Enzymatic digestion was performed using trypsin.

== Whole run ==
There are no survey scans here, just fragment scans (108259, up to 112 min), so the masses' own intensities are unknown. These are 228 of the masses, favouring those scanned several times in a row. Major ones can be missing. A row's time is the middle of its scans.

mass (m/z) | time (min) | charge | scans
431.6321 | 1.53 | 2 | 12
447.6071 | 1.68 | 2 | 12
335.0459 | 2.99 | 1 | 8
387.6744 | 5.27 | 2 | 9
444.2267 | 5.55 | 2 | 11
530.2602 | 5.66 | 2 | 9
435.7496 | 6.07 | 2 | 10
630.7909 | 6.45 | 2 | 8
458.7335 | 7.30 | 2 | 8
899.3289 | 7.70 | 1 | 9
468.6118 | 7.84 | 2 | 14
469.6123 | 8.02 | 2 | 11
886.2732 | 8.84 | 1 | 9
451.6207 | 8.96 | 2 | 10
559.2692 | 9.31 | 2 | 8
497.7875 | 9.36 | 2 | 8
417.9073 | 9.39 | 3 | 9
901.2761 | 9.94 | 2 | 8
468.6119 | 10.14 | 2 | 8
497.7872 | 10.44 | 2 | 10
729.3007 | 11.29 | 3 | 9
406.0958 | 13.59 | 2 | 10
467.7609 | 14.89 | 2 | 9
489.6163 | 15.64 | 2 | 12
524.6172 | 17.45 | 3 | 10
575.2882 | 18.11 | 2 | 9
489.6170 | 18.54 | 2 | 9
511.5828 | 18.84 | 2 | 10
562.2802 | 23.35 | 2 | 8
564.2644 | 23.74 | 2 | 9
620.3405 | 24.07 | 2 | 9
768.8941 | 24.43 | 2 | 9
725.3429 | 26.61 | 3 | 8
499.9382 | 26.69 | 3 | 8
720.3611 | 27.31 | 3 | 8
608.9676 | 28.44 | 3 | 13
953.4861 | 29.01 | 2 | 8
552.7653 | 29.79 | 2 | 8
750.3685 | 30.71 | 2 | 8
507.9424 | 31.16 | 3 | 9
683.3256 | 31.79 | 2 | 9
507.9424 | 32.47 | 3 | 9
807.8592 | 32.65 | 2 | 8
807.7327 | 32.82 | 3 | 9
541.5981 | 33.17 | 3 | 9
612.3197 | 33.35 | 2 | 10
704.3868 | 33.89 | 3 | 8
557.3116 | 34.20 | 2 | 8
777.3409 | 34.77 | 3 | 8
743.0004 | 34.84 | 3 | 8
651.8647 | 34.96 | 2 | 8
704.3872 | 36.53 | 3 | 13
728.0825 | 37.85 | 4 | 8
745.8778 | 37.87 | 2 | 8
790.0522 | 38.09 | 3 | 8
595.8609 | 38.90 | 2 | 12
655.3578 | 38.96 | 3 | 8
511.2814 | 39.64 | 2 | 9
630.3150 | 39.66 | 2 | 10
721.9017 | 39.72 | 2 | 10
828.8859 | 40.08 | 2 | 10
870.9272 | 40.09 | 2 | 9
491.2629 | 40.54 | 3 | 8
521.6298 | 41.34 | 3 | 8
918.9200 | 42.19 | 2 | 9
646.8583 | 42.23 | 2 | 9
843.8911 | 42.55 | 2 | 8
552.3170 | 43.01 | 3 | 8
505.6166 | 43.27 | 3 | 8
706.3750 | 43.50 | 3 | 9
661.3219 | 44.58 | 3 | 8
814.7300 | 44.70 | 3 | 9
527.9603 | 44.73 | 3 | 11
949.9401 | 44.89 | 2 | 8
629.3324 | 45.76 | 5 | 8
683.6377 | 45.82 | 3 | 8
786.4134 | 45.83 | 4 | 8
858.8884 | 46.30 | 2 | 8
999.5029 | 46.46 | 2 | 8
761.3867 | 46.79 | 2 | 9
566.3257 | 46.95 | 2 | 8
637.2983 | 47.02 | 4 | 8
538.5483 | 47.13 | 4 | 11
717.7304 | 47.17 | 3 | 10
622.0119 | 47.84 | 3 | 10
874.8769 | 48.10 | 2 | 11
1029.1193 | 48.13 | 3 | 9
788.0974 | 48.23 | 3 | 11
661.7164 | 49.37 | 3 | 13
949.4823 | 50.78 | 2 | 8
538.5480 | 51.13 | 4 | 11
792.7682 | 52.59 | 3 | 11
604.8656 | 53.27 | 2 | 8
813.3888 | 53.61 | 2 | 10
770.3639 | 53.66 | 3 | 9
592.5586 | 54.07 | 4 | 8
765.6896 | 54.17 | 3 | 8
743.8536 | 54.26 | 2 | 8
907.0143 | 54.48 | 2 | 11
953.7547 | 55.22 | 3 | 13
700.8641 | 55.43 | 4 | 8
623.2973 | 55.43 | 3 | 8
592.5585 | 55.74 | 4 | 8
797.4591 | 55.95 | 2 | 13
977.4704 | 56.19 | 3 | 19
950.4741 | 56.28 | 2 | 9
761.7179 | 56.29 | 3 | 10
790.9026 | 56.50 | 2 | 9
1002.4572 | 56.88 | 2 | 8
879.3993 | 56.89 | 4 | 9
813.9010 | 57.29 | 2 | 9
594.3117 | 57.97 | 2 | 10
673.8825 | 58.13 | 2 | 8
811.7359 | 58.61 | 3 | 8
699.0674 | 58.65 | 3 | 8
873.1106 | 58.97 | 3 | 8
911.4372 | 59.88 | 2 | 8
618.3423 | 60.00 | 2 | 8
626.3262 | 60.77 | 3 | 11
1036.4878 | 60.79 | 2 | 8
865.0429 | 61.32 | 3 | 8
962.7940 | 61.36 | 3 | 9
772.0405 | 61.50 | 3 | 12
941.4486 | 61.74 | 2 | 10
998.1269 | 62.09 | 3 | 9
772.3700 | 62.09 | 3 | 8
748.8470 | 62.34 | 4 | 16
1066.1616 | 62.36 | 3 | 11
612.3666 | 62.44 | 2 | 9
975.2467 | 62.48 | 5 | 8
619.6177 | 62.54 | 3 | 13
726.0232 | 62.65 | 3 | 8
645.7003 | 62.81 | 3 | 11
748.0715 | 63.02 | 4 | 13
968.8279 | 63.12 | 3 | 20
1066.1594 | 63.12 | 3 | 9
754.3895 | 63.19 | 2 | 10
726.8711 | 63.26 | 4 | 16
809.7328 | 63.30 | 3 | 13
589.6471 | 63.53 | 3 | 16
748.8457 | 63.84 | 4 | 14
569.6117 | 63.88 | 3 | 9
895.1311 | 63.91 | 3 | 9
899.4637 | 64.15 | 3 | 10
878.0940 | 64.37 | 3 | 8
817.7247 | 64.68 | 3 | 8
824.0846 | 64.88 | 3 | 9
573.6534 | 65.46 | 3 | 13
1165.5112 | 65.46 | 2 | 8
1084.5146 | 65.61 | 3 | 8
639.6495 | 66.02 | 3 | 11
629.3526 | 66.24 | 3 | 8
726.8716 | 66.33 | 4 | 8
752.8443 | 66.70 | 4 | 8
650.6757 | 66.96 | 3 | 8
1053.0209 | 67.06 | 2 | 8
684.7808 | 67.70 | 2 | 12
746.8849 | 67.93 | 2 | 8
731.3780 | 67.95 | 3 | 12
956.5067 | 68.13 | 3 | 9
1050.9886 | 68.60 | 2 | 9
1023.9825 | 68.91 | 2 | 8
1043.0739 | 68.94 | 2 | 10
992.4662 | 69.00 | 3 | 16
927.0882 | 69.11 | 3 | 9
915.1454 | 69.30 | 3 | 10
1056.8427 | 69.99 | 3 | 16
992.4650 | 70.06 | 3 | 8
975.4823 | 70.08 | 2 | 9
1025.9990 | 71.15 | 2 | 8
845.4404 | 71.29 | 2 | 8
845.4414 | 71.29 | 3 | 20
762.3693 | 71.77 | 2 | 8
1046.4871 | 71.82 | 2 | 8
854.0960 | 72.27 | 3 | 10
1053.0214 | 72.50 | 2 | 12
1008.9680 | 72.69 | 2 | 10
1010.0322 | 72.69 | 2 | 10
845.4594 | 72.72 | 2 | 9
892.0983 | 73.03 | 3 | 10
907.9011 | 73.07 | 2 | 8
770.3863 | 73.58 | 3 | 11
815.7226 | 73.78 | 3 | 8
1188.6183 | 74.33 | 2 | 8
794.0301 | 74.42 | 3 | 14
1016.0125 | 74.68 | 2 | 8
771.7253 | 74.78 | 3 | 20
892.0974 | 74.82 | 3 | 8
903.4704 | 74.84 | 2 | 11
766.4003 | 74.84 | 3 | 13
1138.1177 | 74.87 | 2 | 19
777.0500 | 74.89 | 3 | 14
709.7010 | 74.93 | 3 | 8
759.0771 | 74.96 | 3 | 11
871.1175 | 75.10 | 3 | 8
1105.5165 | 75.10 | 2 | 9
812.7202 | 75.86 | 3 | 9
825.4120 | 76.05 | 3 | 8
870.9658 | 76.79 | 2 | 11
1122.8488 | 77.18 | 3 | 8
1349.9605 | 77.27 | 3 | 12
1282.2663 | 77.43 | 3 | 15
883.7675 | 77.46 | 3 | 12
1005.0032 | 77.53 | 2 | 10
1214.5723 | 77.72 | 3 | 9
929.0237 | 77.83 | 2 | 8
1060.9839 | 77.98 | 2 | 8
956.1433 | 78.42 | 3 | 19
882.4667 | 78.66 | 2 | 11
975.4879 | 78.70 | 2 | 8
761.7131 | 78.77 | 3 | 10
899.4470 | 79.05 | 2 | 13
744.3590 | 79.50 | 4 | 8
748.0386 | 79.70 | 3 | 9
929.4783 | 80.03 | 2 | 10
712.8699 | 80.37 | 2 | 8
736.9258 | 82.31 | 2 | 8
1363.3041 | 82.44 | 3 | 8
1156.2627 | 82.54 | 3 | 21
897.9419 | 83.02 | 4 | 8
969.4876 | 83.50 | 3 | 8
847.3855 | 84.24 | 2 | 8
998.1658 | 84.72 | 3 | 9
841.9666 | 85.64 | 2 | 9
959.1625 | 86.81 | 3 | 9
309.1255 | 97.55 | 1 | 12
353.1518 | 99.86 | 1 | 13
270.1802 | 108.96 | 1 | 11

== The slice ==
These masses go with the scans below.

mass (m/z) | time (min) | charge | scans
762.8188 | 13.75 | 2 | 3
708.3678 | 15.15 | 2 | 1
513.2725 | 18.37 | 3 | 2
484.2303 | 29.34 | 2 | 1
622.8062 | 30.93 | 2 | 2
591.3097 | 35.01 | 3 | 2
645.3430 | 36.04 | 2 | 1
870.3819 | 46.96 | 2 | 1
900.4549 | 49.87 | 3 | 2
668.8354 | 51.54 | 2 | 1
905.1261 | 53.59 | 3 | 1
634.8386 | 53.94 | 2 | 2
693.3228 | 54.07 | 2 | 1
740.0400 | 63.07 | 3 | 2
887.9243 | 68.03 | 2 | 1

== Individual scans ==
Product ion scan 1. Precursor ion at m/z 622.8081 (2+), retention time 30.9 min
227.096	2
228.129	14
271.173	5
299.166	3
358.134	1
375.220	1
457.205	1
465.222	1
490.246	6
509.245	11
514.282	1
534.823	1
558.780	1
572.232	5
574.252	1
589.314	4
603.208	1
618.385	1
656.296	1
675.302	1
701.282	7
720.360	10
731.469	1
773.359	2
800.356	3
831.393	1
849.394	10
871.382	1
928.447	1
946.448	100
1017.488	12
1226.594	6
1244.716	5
Interpretation: AGVAPEMVDEVK
Estimated probability: 99%
Ions assigned: 946.45 y8+; 228.13 b3+; 1017.49 y9+; 509.25 y9++; 849.39 y7+; 720.36 y6+; 490.25 y4+; 572.23 PEMVD internal; 271.17 a4+; 589.31 y5+; 299.17 b4+; 928.45 y8-H2O+; 831.39 y7-H2O+; 457.21 PEMV internal; 375.22 y3+; 558.78 y10++; 656.30 b7+

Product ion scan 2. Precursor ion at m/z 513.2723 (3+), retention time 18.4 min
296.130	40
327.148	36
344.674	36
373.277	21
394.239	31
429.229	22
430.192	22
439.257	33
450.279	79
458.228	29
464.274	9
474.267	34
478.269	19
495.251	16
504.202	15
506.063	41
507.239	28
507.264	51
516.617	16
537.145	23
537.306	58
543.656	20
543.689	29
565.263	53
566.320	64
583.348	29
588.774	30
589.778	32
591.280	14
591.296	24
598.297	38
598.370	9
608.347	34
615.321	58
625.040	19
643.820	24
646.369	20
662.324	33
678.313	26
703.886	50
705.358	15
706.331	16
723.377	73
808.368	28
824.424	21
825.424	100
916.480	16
Interpretation: MKIQNVTDASFRK
Estimated probability: 99%
Ions assigned: 450.28 y3+; 723.38 y6+; 537.31 y4+; 615.32 b5+; 507.26 precursor-H2O+++; 703.89 y12++; 598.30 b5-NH3+; 608.35 y5+; 430.19 NVTD internal; 824.42 y7+; 705.36 y6-H2O+

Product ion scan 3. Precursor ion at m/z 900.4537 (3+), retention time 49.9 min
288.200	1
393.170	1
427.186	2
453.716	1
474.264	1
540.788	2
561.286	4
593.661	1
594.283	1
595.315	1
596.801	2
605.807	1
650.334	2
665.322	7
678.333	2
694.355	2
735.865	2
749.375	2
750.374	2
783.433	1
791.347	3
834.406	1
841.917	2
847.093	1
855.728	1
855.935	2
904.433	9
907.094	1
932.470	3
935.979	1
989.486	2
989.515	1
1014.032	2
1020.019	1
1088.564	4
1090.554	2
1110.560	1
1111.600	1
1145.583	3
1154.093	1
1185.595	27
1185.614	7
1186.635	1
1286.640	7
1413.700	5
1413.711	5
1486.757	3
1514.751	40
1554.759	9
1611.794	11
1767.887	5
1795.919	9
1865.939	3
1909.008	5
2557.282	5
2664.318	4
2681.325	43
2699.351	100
Interpretation: AAYSSGKPAVGVGPGNTPAIIDDSADIR
Estimated probability: 99%
Ions assigned: 2699.35 precursor+; 1514.75 b17+; 1611.79 b18+; 904.43 y8+; 1795.92 b20+; 1554.76 y15+; 1286.64 y12+; 665.32 b7+; 1185.61 y11+; 1909.01 b21+; 2557.28 y26+; 1413.71 b16+; 1767.89 y18+; 561.29 y5+; 1088.56 b12+; 791.35 y7+; 1145.58 b13+; 932.47 b10+; 1486.76 a17+; 650.33 b15++; 855.94 y17++; 749.38 b17-NH3++; 841.92 b19++; 393.17 b4+; 474.26 y4+; 1110.56 y23++; 1154.09 y24++; 989.52 b11+; 288.20 y2+

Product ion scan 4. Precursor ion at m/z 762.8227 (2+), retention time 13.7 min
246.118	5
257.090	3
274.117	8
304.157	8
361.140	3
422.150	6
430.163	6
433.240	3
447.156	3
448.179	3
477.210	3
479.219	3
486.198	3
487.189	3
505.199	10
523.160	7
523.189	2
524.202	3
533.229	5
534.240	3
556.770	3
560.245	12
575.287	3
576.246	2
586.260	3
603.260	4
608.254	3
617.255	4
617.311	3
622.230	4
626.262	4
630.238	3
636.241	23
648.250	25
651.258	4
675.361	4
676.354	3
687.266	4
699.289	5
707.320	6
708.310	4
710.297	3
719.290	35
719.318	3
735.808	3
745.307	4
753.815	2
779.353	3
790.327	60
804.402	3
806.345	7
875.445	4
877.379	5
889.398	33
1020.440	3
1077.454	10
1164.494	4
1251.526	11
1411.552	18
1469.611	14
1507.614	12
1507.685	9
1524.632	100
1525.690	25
Interpretation: LC[+57.0215]SSGMVAADNDER
Estimated probability: 99%
Ions assigned: 1524.63 precursor+; 790.33 y7+; 719.29 y6+; 889.40 y8+; 648.25 y5+; 636.24 b6+; 1411.55 y13+; 1251.53 y12+; 1077.45 y10+; 505.20 b5+; 274.12 b2+; 304.16 y2+; 806.35 b8+; 430.16 b4-H2O+; 533.23 y4+; 877.38 b9+; 626.26 y12++; 617.26 y12-H2O++; 1164.49 y11+; 487.19 b5-H2O+; 630.24 y5-H2O+; 1020.44 y9+; 477.21 a5+; 448.18 b4+; 753.82 precursor-H2O++

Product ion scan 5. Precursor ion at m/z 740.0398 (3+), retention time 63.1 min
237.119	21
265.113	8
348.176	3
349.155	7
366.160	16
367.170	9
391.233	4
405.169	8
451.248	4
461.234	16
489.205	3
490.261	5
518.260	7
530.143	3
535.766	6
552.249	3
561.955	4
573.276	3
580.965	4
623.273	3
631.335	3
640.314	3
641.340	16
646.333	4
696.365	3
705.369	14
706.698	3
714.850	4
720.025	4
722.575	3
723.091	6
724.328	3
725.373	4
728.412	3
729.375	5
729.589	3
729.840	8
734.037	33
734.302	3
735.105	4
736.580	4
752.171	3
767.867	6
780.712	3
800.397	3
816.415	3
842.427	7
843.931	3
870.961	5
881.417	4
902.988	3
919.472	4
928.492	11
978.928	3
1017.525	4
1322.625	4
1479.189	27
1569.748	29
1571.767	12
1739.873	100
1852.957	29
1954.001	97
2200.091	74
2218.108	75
Interpretation: TYTIGIC[+57.0215]QLVQHDALDAATK
Estimated probability: 90%
Ions assigned: 1739.87 y16+; 1954.00 y18+; 2218.11 precursor+; 734.04 precursor-H2O+++; 1852.96 y17+; 1569.75 y14+; 237.12 a2+; 461.23 b4-H2O+; 366.16 b3+; 641.34 y12++; 705.37 y13++; 265.11 b2+; 518.26 b5-H2O+; 631.34 b6-H2O+; 696.37 y13-H2O++

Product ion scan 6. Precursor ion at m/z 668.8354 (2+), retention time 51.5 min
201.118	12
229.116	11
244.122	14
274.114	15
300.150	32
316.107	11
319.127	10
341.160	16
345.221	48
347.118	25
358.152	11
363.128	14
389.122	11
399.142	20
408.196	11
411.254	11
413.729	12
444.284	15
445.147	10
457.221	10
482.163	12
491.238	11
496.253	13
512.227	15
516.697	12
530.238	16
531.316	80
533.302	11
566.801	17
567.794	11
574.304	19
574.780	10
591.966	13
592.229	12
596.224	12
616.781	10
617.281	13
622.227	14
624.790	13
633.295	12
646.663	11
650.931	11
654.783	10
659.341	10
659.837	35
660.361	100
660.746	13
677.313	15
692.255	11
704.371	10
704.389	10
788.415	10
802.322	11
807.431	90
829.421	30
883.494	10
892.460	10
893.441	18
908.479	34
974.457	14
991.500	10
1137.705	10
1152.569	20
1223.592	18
Interpretation: IADETFESVLGR
Estimated probability: 99%
Ions assigned: 660.36 y6+; 807.43 y7+; 531.32 y5+; 345.22 y3+; 659.84 precursor-H2O++; 908.48 y8+; 300.15 b3+; 1152.57 y10+; 1223.59 y11+; 530.24 b5+; 677.31 b6+; 444.28 y4+; 512.23 b5-H2O+; 974.46 b9-H2O+

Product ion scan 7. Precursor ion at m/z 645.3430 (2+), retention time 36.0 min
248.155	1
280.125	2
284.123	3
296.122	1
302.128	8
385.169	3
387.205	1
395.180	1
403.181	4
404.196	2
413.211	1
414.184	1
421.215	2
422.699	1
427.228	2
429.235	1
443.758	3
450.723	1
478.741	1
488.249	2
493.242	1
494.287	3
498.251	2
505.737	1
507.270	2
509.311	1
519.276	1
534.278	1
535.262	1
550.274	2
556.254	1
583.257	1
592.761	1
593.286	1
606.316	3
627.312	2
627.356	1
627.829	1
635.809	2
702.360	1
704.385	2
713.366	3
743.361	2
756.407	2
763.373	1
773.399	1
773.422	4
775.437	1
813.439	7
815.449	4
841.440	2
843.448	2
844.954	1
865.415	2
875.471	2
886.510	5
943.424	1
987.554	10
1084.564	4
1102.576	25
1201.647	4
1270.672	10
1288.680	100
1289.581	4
Interpretation: SVDTIQHFLTK with an M+1 precursor
Estimated probability: 99%
Ions assigned: 1288.68 precursor+; 1102.58 y9+; 987.55 y8+; 302.13 b3+; 886.51 y7+; 1084.56 y9-H2O+; 403.18 b4+; 773.42 y6+; 1201.65 y10+; 284.12 b3-H2O+; 385.17 b4-H2O+; 494.29 y8++; 443.76 y7++; 498.25 b5-H2O+; 756.41 y6-NH3+; 763.37 b7-H2O+; 248.16 y2+; 627.36 y5-H2O+

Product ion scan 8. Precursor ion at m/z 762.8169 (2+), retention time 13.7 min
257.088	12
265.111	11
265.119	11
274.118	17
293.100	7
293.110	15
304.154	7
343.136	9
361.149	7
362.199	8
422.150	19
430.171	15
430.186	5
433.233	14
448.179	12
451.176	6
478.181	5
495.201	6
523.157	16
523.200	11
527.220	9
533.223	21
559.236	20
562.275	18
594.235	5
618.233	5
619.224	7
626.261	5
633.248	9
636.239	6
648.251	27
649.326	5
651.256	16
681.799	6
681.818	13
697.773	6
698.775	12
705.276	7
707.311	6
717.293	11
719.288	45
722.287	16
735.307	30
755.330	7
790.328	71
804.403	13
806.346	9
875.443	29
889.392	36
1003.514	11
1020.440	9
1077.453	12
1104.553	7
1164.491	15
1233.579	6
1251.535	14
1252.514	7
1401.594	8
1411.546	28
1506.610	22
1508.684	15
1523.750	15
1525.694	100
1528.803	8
The same precursor as scan 4 and at about the same time. Recurring here: scan 4's y7+, y8+, y9+, y10+, y11+, y12+, y12++ and y13+.
Interpretation: LC[+57.0215]SSGMVAADNDER
Estimated probability: 99%
Ions assigned: 790.33 y7+; 719.29 y6+; 889.39 y8+; 735.31 b7+; 1411.55 y13+; 648.25 y5+; 533.22 y4+; 274.12 b2+; 1164.49 y11+; 430.17 b4-H2O+; 1251.54 y12+; 1077.45 y10+; 448.18 b4+; 717.29 b7-H2O+; 806.35 b8+; 343.14 b3-H2O+; 1020.44 y9+; 304.15 y2+; 361.15 b3+; 636.24 b6+; 697.77 y13-NH3++; 707.31 a7+; 626.26 y12++; 618.23 b6-H2O+

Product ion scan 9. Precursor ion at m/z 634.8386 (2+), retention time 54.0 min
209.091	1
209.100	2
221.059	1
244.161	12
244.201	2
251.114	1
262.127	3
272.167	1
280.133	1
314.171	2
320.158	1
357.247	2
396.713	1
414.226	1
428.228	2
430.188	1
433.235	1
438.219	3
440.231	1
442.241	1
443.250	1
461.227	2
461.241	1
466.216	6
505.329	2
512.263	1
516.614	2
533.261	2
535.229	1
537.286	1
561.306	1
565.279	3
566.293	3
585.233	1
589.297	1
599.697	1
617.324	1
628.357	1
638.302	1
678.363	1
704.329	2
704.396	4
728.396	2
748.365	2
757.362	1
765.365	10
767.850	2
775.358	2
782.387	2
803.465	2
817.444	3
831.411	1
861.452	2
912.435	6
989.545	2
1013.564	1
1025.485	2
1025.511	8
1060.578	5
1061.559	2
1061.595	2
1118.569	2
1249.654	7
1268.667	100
Interpretation: HAAWVAEFLPK
Estimated probability: 99%
Ions assigned: 1268.67 precursor+; 244.16 y2+; 765.37 b7+; 1025.51 b9+; 466.22 b4+; 912.44 b8+; 1060.58 y9+; 704.40 y6+; 438.22 a4+; 565.28 b5+; 262.13 b3-H2O+; 989.55 y8+; 803.47 y7+; 428.23 AAWV internal; 357.25 y3+; 209.10 b2+

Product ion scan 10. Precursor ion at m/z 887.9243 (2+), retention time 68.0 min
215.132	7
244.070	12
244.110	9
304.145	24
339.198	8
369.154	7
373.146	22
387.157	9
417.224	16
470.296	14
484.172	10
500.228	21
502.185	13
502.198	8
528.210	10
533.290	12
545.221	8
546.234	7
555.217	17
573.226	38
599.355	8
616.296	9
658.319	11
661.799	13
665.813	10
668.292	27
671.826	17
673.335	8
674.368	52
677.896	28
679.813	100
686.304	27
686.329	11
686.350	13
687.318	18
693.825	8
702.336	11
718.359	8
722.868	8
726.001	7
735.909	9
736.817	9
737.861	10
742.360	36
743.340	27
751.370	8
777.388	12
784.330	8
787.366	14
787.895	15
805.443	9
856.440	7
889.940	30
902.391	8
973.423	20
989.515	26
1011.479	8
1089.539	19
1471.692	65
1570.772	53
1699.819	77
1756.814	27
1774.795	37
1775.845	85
Interpretation: EAWDALTDAQKELVEG
Estimated probability: 99%
Ions assigned: 679.81 b12++; 1699.82 b15+; 1471.69 b13+; 1570.77 b14+; 674.37 y6+; 573.23 b5+; 668.29 b6-H2O+; 686.30 b6+; 304.15 y3+; 973.42 b9+; 1089.54 y10+; 555.22 b5-H2O+; 787.90 y14++; 787.37 b7+; 470.30 KELV internal; 777.39 b14-NH3++; 686.33 y13-NH3++; 658.32 a6+; 502.20 b4+; 902.39 b8+; 856.44 y8-NH3+; 369.15 b3-H2O+

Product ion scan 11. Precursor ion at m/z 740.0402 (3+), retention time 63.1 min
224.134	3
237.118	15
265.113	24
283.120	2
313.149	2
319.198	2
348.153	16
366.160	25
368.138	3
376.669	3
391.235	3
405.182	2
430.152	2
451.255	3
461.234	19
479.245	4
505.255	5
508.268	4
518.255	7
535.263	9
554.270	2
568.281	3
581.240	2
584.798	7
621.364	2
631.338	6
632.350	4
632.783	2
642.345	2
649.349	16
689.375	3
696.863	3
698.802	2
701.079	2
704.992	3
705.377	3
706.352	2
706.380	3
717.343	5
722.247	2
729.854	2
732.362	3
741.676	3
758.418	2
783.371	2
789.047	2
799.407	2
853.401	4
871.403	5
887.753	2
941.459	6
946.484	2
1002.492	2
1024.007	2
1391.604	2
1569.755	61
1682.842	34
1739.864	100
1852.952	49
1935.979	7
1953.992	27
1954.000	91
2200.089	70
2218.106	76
Same precursor as scan 5 and at about the same time. The peaks in common include scan 5's b2+, b3+, y13++, y14+, y16+, y17+ and y18+.
Interpretation: TYTIGIC[+57.0215]QLVQHDALDAATK
Estimated probability: 99%
Ions assigned: 1739.86 y16+; 1954.00 y18+; 2218.11 precursor+; 1569.76 y14+; 1852.95 y17+; 1682.84 y15+; 366.16 b3+; 265.11 b2+; 461.23 b4-H2O+; 348.15 b3-H2O+; 649.35 b6+; 237.12 a2+; 535.26 y10++; 1935.98 y18-H2O+; 518.26 b5-H2O+; 584.80 y11++; 941.46 y9+; 631.34 b6-H2O+; 505.26 y5+; 479.25 b4+; 705.38 y13++; 696.86 y13-NH3++; 689.38 y7+; 319.20 y3+; 706.35 y19+++

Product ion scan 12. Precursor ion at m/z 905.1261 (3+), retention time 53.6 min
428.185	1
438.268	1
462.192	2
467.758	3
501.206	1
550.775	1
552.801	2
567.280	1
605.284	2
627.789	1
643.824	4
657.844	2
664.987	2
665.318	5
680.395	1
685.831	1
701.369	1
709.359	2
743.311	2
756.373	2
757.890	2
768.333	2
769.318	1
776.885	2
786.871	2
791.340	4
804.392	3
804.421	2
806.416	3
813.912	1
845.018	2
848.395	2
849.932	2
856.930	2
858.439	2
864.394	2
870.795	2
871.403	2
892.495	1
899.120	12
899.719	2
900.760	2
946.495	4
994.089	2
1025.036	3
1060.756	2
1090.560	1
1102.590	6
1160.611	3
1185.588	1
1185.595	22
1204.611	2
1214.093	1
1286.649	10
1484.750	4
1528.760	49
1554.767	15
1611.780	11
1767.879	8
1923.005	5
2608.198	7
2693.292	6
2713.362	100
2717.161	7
Interpretation: no reliable match

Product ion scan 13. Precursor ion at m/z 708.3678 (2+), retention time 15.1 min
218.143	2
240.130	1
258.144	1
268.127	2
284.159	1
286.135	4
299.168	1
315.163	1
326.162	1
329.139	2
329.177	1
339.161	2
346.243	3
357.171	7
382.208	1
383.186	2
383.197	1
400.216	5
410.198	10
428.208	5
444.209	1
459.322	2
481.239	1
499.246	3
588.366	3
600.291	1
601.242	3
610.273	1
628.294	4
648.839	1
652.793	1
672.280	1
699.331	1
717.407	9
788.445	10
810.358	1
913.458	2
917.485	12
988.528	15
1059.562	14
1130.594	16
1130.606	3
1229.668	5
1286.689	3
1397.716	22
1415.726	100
Interpretation: EGVAAAEAEEIKAK
Estimated probability: 99%
Ions assigned: 1415.73 precursor+; 988.53 y9+; 1059.56 y10+; 917.49 y8+; 410.20 b5-H2O+; 788.45 y7+; 717.41 y6+; 357.17 b4+; 428.21 b5+; 400.22 a5+; 1229.67 y12+; 286.14 b3+; 628.29 b7+; 1130.61 y11+; 346.24 y3+; 588.37 y5+; 499.25 b6+; 1286.69 y13+; 459.32 y4+; 339.16 b4-H2O+; 268.13 b3-H2O+; 610.27 b7-H2O+; 600.29 a7+; 329.18 a4+; 481.24 b6-H2O+; 699.33 b8+; 258.14 a3+; 810.36 b9-H2O+; 299.17 GVAA internal

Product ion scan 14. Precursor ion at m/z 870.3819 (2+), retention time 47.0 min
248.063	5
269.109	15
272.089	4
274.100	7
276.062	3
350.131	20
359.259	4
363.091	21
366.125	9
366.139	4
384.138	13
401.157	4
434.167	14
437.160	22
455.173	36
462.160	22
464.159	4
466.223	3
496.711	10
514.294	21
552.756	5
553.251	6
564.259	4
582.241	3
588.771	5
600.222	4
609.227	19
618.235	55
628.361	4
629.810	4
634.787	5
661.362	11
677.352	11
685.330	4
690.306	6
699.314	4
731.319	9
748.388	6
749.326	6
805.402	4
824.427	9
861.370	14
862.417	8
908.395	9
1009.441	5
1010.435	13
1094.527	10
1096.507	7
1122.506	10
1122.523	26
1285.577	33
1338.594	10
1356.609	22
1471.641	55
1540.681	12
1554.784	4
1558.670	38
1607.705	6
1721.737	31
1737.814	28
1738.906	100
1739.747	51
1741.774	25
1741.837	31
Interpretation: SC[+57.0215]DVFKGNTLYADSY
Estimated probability: 99%
Ions assigned: 618.24 y5+; 1471.64 b13+; 1739.75 precursor+; 1558.67 b14+; 455.17 y4+; 1285.58 b11+; 1122.52 b10+; 437.16 y4-H2O+; 1356.61 b12+; 462.16 b4+; 363.09 b3+; 350.13 YAD internal; 609.23 b5+; 269.11 y2+; 861.37 precursor-H2O++; 434.17 a4+; 384.14 y3+; 1540.68 b14-H2O+; 1338.59 b12-H2O+; 1094.53 a10+; 496.71 b9-NH3++; 908.40 b8+; 366.13 y3-H2O+; 731.32 y6+; 274.10 ADS internal; 553.25 b10-NH3++; 1009.44 b9+; 634.79 b11-NH3++; 552.76 b10-H2O++; 600.22 y5-H2O+; 276.06 C[+57.0215]D internal

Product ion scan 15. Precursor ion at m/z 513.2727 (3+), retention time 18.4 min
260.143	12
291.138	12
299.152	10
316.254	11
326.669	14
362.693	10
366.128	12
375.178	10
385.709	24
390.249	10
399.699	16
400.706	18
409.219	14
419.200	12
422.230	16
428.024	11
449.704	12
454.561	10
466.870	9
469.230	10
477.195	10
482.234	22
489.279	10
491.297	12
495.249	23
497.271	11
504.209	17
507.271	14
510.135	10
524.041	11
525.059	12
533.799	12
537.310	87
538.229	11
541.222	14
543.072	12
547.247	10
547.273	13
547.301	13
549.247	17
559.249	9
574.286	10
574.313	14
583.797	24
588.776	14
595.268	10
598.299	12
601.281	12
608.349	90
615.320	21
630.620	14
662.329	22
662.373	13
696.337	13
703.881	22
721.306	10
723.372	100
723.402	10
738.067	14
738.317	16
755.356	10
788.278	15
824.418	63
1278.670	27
The same precursor as scan 2 and at about the same time. Recurring here: that scan's b5+, y4+, y5+, y6+, y7+ and y12++.
Interpretation: MKIQNVTDASFRK
Estimated probability: 99%
Ions assigned: 723.37 y6+; 608.35 y5+; 537.31 y4+; 824.42 y7+; 1278.67 y11+; 703.88 y12++; 615.32 b5+; 507.27 precursor-H2O+++; 598.30 b5-NH3+; 260.14 b2+; 574.29 y10-H2O++

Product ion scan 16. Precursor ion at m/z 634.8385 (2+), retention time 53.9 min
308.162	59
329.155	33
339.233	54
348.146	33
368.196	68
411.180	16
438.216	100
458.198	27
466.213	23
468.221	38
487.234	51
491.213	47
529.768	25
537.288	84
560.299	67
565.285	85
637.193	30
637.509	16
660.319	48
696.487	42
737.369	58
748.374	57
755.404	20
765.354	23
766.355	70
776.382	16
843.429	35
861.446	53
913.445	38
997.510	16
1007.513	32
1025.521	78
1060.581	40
Same precursor as scan 9 and at about the same time. Shared peaks include scan 9's b4+, b5+, b7+, b9+ and y9+.
Interpretation: HAAWVAEFLPK
Estimated probability: 98%
Ions assigned: 565.29 b5+; 537.29 a5+; 1025.52 b9+; 737.37 a7+; 1060.58 y9+; 1007.51 b9-H2O+; 466.21 b4+; 765.35 b7+

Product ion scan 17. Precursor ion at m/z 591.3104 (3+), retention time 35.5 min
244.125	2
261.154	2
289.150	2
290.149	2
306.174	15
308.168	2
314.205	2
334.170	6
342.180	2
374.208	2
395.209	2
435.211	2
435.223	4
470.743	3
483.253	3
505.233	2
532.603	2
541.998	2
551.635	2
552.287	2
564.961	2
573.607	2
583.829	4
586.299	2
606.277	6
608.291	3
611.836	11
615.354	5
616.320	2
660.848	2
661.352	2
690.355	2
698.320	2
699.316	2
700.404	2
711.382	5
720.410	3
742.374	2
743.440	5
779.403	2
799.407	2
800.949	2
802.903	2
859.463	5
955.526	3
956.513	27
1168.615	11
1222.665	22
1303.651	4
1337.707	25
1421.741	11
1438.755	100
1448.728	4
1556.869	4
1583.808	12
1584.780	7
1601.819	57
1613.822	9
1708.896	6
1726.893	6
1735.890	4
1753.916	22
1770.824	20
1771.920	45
Interpretation: no peptide assigned

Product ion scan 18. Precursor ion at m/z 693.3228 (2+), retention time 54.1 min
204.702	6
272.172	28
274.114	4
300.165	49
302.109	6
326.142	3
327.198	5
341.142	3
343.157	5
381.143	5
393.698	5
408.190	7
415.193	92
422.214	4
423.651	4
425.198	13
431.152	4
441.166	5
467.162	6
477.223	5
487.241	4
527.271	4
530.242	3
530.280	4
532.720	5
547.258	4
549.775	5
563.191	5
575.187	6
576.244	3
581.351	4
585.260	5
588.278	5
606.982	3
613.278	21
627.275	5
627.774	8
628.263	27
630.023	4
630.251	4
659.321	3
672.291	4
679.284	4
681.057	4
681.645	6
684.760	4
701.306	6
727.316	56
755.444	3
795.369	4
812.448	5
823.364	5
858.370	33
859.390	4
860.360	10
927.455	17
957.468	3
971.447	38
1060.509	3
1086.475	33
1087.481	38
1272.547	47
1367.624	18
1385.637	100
Interpretation: IWDLMNTSYDK
Estimated probability: 99%
Ions assigned: 1385.64 precursor+; 415.19 b3+; 727.32 y6+; 300.17 b2+; 1272.55 y10+; 1087.48 y9+ iso1; 971.45 y8+; 858.37 y7+; 1086.48 y9+; 272.17 a2+; 628.26 y10-NH3++; 613.28 y5+; 425.20 y3+; 627.77 y10-H2O++; 302.11 WD internal; 477.22 y8-H2O++; 274.11 WD-CO internal; 659.32 b5+

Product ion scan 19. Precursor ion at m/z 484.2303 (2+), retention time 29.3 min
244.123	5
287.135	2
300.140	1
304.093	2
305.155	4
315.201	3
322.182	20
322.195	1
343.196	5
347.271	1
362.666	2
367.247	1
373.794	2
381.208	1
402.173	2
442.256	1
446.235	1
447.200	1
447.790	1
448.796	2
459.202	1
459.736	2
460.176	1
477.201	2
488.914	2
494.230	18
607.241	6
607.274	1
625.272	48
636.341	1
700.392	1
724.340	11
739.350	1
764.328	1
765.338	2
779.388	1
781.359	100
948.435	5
Interpretation: SVGVMGDFR
Estimated probability: 99%
Ions assigned: 781.36 y7+; 625.27 y5+; 322.18 y2+; 494.23 y4+; 724.34 y6+; 244.12 b3+; 343.20 b4+; 305.16 y2-NH3+; 315.20 a4+; 477.20 y4-NH3+; 304.09 MGD internal; 764.33 y7-NH3+

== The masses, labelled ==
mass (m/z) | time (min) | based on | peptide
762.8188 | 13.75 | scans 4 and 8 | LC[+57.0215]SSGMVAADNDER
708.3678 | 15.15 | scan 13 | EGVAAAEAEEIKAK
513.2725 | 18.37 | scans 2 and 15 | MKIQNVTDASFRK
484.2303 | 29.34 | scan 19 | SVGVMGDFR
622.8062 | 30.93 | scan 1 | AGVAPEMVDEVK
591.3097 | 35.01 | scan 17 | unknown
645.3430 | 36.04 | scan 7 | SVDTIQHFLTK with an M+1 precursor
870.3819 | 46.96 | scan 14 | SC[+57.0215]DVFKGNTLYADSY
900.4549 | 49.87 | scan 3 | AAYSSGKPAVGVGPGNTPAIIDDSADIR
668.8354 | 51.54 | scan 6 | IADETFESVLGR
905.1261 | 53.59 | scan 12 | unknown
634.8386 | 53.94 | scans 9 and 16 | HAAWVAEFLPK
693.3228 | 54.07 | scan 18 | IWDLMNTSYDK
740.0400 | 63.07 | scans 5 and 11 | TYTIGIC[+57.0215]QLVQHDALDAATK
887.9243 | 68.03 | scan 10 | EAWDALTDAQKELVEG